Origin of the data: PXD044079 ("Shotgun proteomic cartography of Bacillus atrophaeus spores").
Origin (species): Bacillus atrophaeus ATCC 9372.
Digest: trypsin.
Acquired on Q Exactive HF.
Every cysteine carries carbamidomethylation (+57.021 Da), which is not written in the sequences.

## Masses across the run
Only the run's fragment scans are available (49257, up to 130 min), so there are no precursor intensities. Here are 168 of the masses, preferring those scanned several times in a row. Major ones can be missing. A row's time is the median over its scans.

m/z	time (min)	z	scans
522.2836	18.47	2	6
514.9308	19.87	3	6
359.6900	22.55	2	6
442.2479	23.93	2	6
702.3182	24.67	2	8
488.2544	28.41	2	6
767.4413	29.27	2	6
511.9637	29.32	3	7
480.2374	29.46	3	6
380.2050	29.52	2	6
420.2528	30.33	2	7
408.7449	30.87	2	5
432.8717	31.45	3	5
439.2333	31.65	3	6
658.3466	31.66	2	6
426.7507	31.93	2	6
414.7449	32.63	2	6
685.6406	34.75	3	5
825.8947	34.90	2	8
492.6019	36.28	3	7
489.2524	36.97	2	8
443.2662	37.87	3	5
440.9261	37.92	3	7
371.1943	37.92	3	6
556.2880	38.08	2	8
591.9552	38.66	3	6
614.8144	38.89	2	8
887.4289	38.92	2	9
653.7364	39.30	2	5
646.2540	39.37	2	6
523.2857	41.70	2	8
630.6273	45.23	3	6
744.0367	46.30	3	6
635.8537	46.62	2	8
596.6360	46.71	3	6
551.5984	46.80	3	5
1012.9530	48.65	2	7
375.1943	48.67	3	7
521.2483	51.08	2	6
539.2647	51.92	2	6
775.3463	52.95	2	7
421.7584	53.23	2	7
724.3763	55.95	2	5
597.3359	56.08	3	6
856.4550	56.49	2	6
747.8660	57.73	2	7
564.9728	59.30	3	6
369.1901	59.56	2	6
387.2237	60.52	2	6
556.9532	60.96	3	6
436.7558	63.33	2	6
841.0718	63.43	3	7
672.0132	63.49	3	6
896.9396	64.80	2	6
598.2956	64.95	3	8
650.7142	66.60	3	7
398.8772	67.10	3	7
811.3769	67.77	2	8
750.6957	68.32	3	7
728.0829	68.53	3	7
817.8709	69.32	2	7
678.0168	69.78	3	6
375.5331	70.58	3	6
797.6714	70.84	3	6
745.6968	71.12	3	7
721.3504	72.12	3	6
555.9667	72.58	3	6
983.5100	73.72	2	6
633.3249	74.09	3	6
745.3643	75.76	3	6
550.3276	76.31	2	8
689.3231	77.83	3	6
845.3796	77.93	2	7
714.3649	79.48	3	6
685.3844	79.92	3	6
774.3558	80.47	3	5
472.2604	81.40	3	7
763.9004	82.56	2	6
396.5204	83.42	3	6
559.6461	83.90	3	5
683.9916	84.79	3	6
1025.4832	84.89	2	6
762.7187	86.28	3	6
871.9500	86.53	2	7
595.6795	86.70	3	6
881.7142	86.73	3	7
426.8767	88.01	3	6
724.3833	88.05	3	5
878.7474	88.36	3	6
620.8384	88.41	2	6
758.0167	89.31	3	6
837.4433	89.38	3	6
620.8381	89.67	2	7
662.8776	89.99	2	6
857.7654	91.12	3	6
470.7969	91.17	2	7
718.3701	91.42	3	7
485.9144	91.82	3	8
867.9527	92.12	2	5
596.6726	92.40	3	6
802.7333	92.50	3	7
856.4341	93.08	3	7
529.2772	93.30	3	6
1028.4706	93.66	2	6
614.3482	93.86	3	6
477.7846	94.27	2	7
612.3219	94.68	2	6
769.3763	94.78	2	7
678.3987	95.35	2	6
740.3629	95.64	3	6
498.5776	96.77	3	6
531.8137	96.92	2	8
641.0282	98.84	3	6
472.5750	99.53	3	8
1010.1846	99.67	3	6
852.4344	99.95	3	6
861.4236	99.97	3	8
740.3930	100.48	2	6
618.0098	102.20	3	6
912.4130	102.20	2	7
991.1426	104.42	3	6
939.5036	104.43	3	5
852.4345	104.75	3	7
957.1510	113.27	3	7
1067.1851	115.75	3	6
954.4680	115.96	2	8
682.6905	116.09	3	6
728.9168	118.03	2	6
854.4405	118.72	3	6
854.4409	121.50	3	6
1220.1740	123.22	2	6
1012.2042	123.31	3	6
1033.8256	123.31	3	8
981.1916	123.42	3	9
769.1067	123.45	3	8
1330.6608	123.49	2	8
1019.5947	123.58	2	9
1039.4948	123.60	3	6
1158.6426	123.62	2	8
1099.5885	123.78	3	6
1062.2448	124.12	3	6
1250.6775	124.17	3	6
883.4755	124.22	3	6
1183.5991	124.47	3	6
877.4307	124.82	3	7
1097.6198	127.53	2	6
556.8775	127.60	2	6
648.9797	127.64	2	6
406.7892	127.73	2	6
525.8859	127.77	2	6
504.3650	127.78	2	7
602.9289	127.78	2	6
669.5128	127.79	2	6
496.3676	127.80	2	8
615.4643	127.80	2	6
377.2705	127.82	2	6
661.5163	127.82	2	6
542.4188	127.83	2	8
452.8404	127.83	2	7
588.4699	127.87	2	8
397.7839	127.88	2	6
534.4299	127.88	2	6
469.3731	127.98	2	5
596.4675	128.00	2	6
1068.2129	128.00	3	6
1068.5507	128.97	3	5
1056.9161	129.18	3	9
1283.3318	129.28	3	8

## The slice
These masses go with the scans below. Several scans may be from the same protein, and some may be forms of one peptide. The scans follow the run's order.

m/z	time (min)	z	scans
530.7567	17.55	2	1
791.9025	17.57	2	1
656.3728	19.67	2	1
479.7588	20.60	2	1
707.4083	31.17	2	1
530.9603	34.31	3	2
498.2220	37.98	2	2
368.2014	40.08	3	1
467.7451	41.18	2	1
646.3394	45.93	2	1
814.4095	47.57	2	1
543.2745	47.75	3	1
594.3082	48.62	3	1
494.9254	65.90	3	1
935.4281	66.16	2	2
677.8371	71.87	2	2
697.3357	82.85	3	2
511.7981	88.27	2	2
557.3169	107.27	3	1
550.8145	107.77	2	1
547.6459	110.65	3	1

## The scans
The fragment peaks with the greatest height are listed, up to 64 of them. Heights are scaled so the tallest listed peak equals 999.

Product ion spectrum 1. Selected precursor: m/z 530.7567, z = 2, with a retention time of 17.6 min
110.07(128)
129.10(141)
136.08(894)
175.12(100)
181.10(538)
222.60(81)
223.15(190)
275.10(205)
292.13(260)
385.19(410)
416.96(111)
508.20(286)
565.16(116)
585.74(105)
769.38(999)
Likeliest peptide: YQPQGDQPK - 0.60
From: UvrABC system protein B (uvrB, A0ABM5M1J6), if the peptide is right
Fragment matches:
769.38	y7
385.19	y7²⁺
292.13	b2
129.10	y1-H2O
275.10	b2-NH3
136.08	imm(Y)

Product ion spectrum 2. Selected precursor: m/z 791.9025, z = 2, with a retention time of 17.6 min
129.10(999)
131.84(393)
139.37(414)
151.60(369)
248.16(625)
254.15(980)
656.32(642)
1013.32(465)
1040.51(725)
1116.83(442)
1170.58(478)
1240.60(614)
Likeliest peptide: ATVAAEDKEEYKTK - 0.90
From: UvrABC system protein B (uvrB, A0ABM5M1J6)
Fragment matches:
248.16	y2
1040.51	y8
1240.60	y10
656.32	y11²⁺
129.10	y1-H2O
254.15	b3-H2O

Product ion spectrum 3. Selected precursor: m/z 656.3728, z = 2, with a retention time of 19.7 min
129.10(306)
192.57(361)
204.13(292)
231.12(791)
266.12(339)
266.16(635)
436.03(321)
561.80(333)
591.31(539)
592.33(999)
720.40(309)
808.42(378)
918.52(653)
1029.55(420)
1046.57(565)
Likeliest peptide: KHQTLLGATGTGK - 0.90
From: UvrABC system protein B (uvrB, A0ABM5M1J6)
Fragment matches:
204.13	y2
591.31	y7
918.52	y10
1046.57	y11
592.33	y12²⁺
266.16	b2
129.10	y1-H2O
1029.55	y11-NH3
266.12	internal HQ

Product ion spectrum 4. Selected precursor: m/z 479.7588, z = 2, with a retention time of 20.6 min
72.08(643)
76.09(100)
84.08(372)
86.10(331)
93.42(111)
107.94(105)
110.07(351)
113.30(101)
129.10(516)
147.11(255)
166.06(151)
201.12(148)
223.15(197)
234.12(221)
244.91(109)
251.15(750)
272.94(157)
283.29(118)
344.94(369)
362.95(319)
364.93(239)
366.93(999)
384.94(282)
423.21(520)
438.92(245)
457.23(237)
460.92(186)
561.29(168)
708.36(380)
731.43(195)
Likeliest peptide: LHFANTQK - 0.99
From: Ribonuclease HIII (rnhC, A0ABM7DWU9)
Fragment matches:
147.11	y1
561.29	y5
708.36	y6
423.21	y7²⁺
251.15	b2
129.10	y1-H2O
223.15	a2
84.08	imm(K-NH3)
86.10	imm(L/I)
110.07	imm(H)

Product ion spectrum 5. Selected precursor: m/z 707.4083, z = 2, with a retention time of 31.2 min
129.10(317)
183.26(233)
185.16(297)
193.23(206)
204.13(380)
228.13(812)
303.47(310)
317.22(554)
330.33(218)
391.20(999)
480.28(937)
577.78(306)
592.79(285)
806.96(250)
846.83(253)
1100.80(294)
Likeliest peptide: NLINNAKTVEGIK - 0.55
From: Immunoglobulin G-binding protein G (spg, P06654, Streptococcus sp.), a common contaminant, if the peptide is right
Fragment matches:
317.22	y3
480.28	y9²⁺
228.13	b2
129.10	y1-H2O

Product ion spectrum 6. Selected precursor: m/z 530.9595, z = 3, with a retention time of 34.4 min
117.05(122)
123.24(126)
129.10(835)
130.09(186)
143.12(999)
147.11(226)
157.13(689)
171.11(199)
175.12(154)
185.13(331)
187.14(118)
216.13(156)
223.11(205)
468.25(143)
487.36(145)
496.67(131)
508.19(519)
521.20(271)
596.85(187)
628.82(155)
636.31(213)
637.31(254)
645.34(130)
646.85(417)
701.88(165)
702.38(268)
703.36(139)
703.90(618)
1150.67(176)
Likeliest peptide: none found

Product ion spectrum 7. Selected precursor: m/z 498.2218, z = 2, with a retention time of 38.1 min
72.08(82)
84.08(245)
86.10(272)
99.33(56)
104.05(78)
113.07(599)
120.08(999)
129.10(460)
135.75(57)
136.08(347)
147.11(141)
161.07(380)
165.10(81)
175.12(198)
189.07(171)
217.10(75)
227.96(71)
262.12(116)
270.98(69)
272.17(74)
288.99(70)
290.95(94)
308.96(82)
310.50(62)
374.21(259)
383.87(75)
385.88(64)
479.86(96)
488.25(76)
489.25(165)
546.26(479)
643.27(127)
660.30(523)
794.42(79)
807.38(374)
Likeliest peptide: GMFNGDQAR - 0.99
From: UvrABC system protein B (uvrB, A0ABM5M1J6)
Fragment matches:
175.12	y1
374.21	y3
546.26	y5
660.30	y6
807.38	y7
189.07	b2
643.27	y6-NH3
161.07	a2
262.12	internal FN
104.05	imm(M)
120.08	imm(F)

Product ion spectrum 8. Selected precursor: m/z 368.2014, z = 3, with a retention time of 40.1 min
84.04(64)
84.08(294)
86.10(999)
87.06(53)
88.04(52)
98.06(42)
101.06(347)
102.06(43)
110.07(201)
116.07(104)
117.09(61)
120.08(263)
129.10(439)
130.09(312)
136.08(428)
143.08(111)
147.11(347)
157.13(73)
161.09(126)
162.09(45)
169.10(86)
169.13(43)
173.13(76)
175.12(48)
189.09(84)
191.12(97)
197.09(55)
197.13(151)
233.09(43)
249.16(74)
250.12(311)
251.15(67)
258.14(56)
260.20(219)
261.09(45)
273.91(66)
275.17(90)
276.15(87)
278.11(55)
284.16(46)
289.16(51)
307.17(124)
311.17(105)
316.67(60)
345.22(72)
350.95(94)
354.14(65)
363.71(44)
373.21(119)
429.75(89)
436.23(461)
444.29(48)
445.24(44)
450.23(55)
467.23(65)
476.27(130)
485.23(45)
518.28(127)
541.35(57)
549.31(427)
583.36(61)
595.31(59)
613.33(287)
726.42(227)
Likeliest peptide: VNYLHSEIK - 0.99
From: UvrABC system protein B (uvrB, A0ABM5M1J6)
Fragment matches:
147.11	y1
260.20	y2
476.27	y4
613.33	y5
307.17	y5²⁺
726.42	y6
363.71	y6²⁺
445.24	y7²⁺
129.10	y1-H2O
130.09	y1-NH3
595.31	y5-H2O
197.09	b2-NH3
250.12	internal NY-CO
251.15	internal LH
278.11	internal NY
354.14	internal HSE
467.23	internal LHSE
84.04	imm(E-H2O)
84.08	imm(K-NH3)
86.10	imm(L/I)
87.06	imm(N)
102.06	imm(E)
110.07	imm(H)
136.08	imm(Y)

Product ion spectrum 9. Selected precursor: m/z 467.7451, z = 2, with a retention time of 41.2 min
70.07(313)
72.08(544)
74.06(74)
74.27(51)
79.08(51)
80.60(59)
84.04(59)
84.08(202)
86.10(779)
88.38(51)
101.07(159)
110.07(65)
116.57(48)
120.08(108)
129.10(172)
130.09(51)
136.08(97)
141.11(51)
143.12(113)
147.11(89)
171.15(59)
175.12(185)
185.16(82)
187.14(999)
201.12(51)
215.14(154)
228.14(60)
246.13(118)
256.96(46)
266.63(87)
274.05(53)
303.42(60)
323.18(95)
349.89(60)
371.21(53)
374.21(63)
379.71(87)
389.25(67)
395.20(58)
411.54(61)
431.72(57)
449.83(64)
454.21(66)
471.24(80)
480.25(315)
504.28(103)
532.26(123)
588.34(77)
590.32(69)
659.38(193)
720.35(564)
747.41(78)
Likeliest peptide: TISEDTLR - 0.60
From: Phosphatase (BATR1942_03195, A0ABN3Z705), if the peptide is right
Fragment matches:
175.12	y1
389.25	y3
504.28	y4
720.35	y6
215.14	b2
74.06	a1
187.14	a2
84.04	imm(E-H2O)
86.10	imm(L/I)

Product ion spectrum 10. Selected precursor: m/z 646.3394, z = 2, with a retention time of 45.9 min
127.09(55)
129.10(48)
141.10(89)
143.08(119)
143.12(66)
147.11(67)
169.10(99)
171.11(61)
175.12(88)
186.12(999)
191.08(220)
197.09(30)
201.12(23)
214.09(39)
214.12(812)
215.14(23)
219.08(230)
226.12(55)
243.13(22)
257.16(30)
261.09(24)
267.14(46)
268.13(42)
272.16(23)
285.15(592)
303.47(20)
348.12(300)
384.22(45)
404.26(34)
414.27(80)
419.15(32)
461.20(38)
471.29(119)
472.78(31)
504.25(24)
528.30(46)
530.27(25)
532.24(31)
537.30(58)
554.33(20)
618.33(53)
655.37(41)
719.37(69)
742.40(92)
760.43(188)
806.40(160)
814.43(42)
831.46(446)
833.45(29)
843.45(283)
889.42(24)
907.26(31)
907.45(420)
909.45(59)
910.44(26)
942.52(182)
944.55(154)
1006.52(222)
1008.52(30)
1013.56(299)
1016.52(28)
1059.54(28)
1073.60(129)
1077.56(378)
Likeliest peptide: NVAVTSTM(+15.99)GPGIK at M+1 - 0.90
From: Large ribosomal subunit protein uL1 (rplA, A0ABM5M3P5)
Fragment matches:
147.11	y1
414.27	y4
471.29	y5
618.33	y6
719.37	y7
806.40	y8
907.45	y9
1006.52	y10
1077.56	y11
214.12	b2
285.15	b3
384.22	b4
129.10	y1-H2O
655.37	y7-CH4SO
742.40	y8-CH4SO
843.45	y9-CH4SO
942.52	y10-CH4SO
1013.56	y11-CH4SO
1059.54	y11-H2O
530.27	y11-H2O²⁺
197.09	b2-NH3
267.14	b3-H2O
268.13	b3-NH3
186.12	a2
257.16	a3
143.12	internal VA-CO
171.11	internal VA
201.12	internal VT
272.16	internal AVT
Likely co-fragmented peptide: SMEIAINETKR [z=2] - y1 175.12, b2 219.08, b3 348.12, y3 404.26, b4 461.20, b5 532.24, y6 760.43, y7 831.46, y8 944.55

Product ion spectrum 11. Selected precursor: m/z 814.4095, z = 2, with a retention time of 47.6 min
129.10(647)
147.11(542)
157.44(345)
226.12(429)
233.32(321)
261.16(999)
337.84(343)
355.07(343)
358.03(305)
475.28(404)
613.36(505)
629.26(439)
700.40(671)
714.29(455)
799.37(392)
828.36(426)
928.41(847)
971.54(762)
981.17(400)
Likeliest peptide: FNEEHGITPQTINK - 0.90
From: UvrABC system protein B (uvrB, A0ABM5M1J6)
Fragment matches:
147.11	y1
261.16	y2
475.28	y4
700.40	y6
971.54	y9
714.29	b6
928.41	b8
129.10	y1-H2O
226.12	internal PQ

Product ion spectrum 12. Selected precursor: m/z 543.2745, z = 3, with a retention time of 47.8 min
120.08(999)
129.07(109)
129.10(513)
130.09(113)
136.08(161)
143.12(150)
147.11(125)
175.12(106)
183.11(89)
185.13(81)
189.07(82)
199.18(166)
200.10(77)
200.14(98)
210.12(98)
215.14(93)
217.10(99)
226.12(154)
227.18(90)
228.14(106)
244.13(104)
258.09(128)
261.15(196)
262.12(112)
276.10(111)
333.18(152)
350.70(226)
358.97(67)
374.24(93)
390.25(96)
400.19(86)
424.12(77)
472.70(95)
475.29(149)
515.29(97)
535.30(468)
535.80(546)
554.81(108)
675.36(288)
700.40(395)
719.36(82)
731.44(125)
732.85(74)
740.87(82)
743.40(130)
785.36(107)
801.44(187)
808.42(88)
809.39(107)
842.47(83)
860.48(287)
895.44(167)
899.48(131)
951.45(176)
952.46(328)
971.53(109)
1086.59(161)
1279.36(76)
Same neutral mass as scan 11, at another charge and at about the same time. Shared peaks include scan 11's y1, y2 and y6.
Likeliest peptide: FNEEHGITPQTINK - 0.99
From: UvrABC system protein B (uvrB, A0ABM5M1J6)
Fragment matches:
147.11	y1
261.15	y2
374.24	y3
700.40	y6
350.70	y6²⁺
801.44	y7
554.81	y10²⁺
740.87	y13²⁺
262.12	b2
129.10	y1-H2O
130.09	y1-NH3
244.13	y2-NH3
732.85	b13-NH3²⁺
120.08	imm(F)

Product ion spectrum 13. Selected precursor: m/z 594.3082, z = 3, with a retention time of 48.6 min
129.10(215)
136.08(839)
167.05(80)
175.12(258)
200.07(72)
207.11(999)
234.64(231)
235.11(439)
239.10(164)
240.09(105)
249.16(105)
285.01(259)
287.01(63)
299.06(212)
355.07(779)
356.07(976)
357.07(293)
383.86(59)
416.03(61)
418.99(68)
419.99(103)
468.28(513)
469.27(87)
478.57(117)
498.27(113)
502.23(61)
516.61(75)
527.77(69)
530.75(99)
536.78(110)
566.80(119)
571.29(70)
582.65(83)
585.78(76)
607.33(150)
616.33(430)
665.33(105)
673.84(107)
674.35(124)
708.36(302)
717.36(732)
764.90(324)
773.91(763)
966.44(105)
Likeliest peptide: AYLSDVHAEVIDHRR - 0.99
From: Phosphatase (BATR1942_03195, A0ABN3Z705)
Fragment matches:
175.12	y1
468.28	y3
234.64	y3²⁺
498.27	y8²⁺
566.80	y9²⁺
616.33	y10²⁺
673.84	y11²⁺
717.36	y12²⁺
478.57	y12³⁺
773.91	y13²⁺
235.11	b2
607.33	y10-H2O²⁺
665.33	y11-NH3²⁺
708.36	y12-H2O²⁺
764.90	y13-H2O²⁺
207.11	a2
136.08	imm(Y)
674.35	y11²⁺ iso1

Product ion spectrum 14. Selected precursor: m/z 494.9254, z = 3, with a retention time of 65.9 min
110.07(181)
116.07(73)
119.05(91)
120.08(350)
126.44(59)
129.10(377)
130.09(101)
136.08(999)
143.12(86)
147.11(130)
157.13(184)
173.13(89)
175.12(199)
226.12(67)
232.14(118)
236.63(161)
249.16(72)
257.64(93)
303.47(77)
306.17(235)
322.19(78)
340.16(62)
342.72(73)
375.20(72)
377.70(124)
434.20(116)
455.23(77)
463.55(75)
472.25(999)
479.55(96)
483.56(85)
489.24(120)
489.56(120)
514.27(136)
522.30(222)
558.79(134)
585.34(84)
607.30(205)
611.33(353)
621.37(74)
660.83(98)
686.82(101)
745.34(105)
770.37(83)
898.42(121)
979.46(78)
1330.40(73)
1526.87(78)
Likeliest peptide: KISDYYQIPAER - 0.99
From: Phosphatase (BATR1942_03195, A0ABN3Z705)
Fragment matches:
175.12	y1
375.20	y3
472.25	y4
236.63	y4²⁺
585.34	y5
607.30	b5
770.37	b6
455.23	y4-NH3
136.08	imm(Y)

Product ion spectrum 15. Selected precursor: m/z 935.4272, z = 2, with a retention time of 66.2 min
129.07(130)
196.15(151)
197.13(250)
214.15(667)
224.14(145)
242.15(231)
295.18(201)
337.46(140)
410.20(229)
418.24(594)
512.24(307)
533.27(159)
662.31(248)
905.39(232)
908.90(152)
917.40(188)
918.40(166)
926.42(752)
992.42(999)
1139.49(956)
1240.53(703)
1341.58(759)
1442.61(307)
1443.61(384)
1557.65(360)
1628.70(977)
Likeliest peptide: QIADTTTFSNEEDGVSR - 0.99
From: Phosphatase (BATR1942_03195, A0ABN3Z705)
Fragment matches:
418.24	y4
533.27	y5
662.31	y6
905.39	y8
992.42	y9
1139.49	y10
1240.53	y11
1341.58	y12
1442.61	y13
1557.65	y14
1628.70	y15
242.15	b2
224.14	b2-H2O
295.18	b3-H2O
410.20	b4-H2O
512.24	b5-NH3
214.15	a2
926.42	prec-H2O²⁺
1443.61	y13 iso1

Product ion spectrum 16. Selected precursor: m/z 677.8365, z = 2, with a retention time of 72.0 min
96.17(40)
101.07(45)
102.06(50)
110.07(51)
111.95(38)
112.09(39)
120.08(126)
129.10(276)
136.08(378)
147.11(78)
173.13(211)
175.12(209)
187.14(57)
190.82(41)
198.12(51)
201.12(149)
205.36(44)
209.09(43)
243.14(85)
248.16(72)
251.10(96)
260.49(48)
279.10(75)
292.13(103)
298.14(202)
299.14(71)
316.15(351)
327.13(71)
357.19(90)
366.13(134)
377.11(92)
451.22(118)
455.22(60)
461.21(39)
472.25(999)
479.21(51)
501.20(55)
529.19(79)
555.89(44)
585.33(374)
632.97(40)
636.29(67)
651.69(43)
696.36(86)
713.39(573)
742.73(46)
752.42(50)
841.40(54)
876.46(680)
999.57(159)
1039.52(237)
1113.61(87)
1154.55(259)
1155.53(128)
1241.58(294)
Compared with scan 14, this peptide measures about 128.10 Da lighter. Recurring here: that scan's y1, y4 and y5. Shifted by that mass: scan 14's b5 to 479.21 (b4 here).
Likeliest peptide: ISDYYQIPAER - 0.99
From: Phosphatase (BATR1942_03195, A0ABN3Z705)
Fragment matches:
175.12	y1
472.25	y4
585.33	y5
713.39	y6
876.46	y7
1039.52	y8
1154.55	y9
1241.58	y10
201.12	b2
316.15	b3
479.21	b4
357.19	y3-H2O
455.22	y4-NH3
696.36	y6-NH3
298.14	b3-H2O
461.21	b4-H2O
173.13	a2
451.22	a4
251.10	internal DY-CO
279.10	internal DY
292.13	internal YQ
299.14	internal YY-CO
327.13	internal YY
366.13	internal SDY
529.19	internal SDYY
101.07	imm(Q)
102.06	imm(E)
112.09	imm(R-NH3)
136.08	imm(Y)

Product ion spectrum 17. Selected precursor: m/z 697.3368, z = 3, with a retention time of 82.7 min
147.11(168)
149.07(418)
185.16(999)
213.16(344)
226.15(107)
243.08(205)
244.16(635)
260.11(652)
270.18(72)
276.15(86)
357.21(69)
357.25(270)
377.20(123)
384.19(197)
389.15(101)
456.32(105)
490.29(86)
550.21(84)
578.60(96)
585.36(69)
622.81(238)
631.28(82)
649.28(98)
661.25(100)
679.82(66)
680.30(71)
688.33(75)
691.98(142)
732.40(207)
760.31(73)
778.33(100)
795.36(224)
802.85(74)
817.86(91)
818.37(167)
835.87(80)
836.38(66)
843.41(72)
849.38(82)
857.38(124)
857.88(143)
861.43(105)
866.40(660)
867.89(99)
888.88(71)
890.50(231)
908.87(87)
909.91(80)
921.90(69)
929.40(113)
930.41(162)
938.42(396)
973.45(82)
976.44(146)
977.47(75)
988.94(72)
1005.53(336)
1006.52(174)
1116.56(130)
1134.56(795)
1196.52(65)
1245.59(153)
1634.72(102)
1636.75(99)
Likeliest peptide: unknown

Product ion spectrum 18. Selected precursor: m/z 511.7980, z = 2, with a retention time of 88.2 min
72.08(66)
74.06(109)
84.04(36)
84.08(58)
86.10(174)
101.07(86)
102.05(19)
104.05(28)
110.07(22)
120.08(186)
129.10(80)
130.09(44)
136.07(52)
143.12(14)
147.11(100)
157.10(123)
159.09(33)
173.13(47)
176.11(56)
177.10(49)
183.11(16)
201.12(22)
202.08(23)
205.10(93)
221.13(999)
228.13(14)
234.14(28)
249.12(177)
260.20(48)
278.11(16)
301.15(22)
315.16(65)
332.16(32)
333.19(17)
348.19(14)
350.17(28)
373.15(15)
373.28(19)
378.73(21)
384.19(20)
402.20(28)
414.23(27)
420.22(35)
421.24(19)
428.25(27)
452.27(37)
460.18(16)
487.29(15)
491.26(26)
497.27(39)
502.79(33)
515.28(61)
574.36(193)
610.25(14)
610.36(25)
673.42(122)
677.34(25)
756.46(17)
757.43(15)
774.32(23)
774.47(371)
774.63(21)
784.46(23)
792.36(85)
Likeliest peptide: TFTVSNLIK - 0.99
From: UvrABC system protein B (uvrB, A0ABM5M1J6)
Fragment matches:
147.11	y1
260.20	y2
373.28	y3
574.36	y5
673.42	y6
774.47	y7
249.12	b2
350.17	b3
129.10	y1-H2O
130.09	y1-NH3
756.46	y7-H2O
378.73	y7-H2O²⁺
452.27	y8-H2O²⁺
332.16	b3-H2O
74.06	a1
221.13	a2
502.79	prec-H2O²⁺
173.13	internal TV-CO
183.11	internal TV-H2O
201.12	internal TV
202.08	internal SN
228.13	internal NL
301.15	internal VSN
315.16	internal SNL
348.19	internal FTV
402.20	internal TVSN
414.23	internal VSNL
428.25	internal SNLI
72.08	imm(V)
84.08	imm(K-NH3)
86.10	imm(L/I)
120.08	imm(F)
Likely co-fragmented peptide: TMDWASWK [z=2] - y2 333.19, y3 420.22, y4 491.26, y5 677.34, y6 792.36

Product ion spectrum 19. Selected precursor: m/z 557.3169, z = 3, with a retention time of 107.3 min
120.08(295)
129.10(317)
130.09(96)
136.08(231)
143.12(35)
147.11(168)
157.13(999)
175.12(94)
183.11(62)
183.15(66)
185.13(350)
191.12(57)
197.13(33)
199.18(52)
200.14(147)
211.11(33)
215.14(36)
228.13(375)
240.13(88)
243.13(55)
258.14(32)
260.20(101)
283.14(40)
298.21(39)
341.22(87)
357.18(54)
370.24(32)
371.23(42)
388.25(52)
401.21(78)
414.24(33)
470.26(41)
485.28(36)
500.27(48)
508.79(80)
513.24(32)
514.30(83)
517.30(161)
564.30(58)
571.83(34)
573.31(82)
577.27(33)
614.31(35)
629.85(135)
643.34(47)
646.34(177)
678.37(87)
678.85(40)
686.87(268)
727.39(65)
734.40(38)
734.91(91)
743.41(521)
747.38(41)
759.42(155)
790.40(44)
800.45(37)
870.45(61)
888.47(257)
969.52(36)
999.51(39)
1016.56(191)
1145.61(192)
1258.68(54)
Likeliest peptide: AILNIEKELEEQLK - 0.99
From: UvrABC system protein B (uvrB, A0ABM5M1J6)
Fragment matches:
147.11	y1
260.20	y2
388.25	y3
517.30	y4
646.34	y5
759.42	y6
888.47	y7
1016.56	y8
508.79	y8²⁺
1145.61	y9
573.31	y9²⁺
1258.68	y10
629.85	y10²⁺
686.87	y11²⁺
743.41	y12²⁺
185.13	b2
298.21	b3
129.10	y1-H2O
130.09	y1-NH3
370.24	y3-H2O
371.23	y3-NH3
500.27	y4-NH3
870.45	y7-H2O
564.30	y9-H2O²⁺
734.40	y12-H2O²⁺
157.13	a2
200.14	internal LN-CO
215.14	internal IE-CO
228.13	internal LN
240.13	internal EK-H2O
243.13	internal IE
258.14	internal EK
341.22	internal ILN
357.18	internal NIE
470.26	internal LNIE
Likely co-fragmented peptide: M(+15.99)KVELFDFELPER [z=3] - y1 175.12, y3 401.21, y4 514.30, y5 643.34, y6 790.40

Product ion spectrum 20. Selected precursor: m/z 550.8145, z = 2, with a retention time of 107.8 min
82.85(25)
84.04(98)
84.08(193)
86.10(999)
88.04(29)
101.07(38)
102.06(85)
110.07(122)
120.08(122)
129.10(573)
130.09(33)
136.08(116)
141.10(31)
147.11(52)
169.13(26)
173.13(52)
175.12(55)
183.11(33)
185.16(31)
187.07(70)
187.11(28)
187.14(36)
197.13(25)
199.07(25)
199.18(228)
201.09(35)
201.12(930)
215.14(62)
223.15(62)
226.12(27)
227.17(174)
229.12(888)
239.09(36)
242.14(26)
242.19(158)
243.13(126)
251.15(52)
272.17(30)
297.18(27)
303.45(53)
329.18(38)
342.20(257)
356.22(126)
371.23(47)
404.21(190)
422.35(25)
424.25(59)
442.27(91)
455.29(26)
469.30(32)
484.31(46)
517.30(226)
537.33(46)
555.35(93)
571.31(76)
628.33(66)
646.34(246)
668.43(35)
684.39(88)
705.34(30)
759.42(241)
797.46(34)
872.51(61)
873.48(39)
Likeliest peptide: DLLLELKAEG - 0.99
From: UvrABC system protein B (uvrB, A0ABM5M1J6)
Fragment matches:
404.21	y4
517.30	y5
646.34	y6
759.42	y7
872.51	y8
229.12	b2
342.20	b3
455.29	b4
187.07	y2-H2O
628.33	y6-H2O
88.04	a1
201.12	a2
199.18	internal LL-CO
215.14	internal LE-CO
227.17	internal LL
242.19	internal LK
243.13	internal LE
329.18	internal KAE
356.22	internal LLE
371.23	internal ELK
442.27	internal ELKA
469.30	internal LLLE
84.04	imm(E-H2O)
84.08	imm(K-NH3)
86.10	imm(L/I)
102.06	imm(E)

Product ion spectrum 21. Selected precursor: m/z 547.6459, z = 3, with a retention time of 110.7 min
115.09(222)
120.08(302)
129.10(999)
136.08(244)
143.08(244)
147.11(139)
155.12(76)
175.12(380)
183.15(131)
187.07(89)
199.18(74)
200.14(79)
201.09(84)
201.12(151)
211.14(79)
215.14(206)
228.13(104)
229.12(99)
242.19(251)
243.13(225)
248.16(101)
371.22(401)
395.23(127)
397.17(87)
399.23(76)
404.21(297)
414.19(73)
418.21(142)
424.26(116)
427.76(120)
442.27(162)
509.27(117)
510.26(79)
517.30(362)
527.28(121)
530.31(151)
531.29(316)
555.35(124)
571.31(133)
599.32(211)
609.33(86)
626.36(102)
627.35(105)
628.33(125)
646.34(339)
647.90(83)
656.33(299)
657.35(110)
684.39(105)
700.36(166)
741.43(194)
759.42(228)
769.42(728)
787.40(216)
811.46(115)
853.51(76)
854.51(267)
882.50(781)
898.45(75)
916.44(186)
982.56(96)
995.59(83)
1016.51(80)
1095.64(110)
Relative to scan 20, this peptide measures about 540.30 Da heavier. The peaks in common include that scan's y4, y5, y6 and y7. Moved by the same mass: that scan's b2 to 769.42 (b7 here), b3 to 882.50 (b8 here), b4 to 995.59 (b9 here).
Likeliest peptide: AAELRDLLLELKAEG - 0.99
From: UvrABC system protein B (uvrB, A0ABM5M1J6)
Fragment matches:
404.21	y4
517.30	y5
646.34	y6
759.42	y7
143.08	b2
656.33	b6
769.42	b7
882.50	b8
995.59	b9
187.07	y2-H2O
628.33	y6-H2O
115.09	a2
741.43	a7
854.51	a8
442.27	internal ELKA
Likely co-fragmented peptide: QGVEIVVESTGFFTK [z=3] - y1 147.11, y2 248.16, y3 395.23, b4 414.19, b5 527.28, y5 599.32, y6 700.36, y7 787.40, y8 916.44

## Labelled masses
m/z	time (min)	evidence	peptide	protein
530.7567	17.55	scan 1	YQPQGDQPK (uncertain)	uvrB, if the peptide is right
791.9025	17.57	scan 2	ATVAAEDKEEYKTK	uvrB
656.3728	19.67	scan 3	KHQTLLGATGTGK	uvrB
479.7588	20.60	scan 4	LHFANTQK	rnhC
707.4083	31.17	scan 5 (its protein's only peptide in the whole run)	NLINNAKTVEGIK (uncertain)	spg of Streptococcus sp., a contaminant, if the peptide is right (rests on one peptide)
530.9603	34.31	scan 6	unknown	-
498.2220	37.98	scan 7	GMFNGDQAR	uvrB
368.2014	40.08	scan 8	VNYLHSEIK	uvrB
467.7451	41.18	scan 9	TISEDTLR (uncertain)	Phosphatase (A0ABN3Z705), if the peptide is right
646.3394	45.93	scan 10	NVAVTSTM(+15.99)GPGIK at M+1	rplA
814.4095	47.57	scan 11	FNEEHGITPQTINK	uvrB
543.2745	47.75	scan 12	FNEEHGITPQTINK	uvrB
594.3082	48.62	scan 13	AYLSDVHAEVIDHRR	Phosphatase (A0ABN3Z705)
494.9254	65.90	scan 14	KISDYYQIPAER	Phosphatase (A0ABN3Z705)
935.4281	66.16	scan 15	QIADTTTFSNEEDGVSR	Phosphatase (A0ABN3Z705)
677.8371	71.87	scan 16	ISDYYQIPAER	Phosphatase (A0ABN3Z705)
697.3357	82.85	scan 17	unknown	-
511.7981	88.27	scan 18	TFTVSNLIK	uvrB
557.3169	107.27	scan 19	AILNIEKELEEQLK	uvrB
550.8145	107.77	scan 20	DLLLELKAEG	uvrB
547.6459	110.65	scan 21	AAELRDLLLELKAEG	uvrB

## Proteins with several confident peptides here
- Scans 2, 3, 7, 8, 11, 12, 18, 19, 20 and 21: 9 peptides of UvrABC system protein B (uvrB, A0ABM5M1J6). These scans cover residues 33-54, 259-272, 349-357, 472-480, 577-590, 598-611 and 647-661 of its 661 residues. Scan 1 may belong here too.
- Scans 13, 14, 15 and 16: 4 peptides of Phosphatase (BATR1942_03195, A0ABN3Z705). These scans cover residues 166-180, 203-214 and 246-262 of its 270 residues. Scan 9 may belong here too.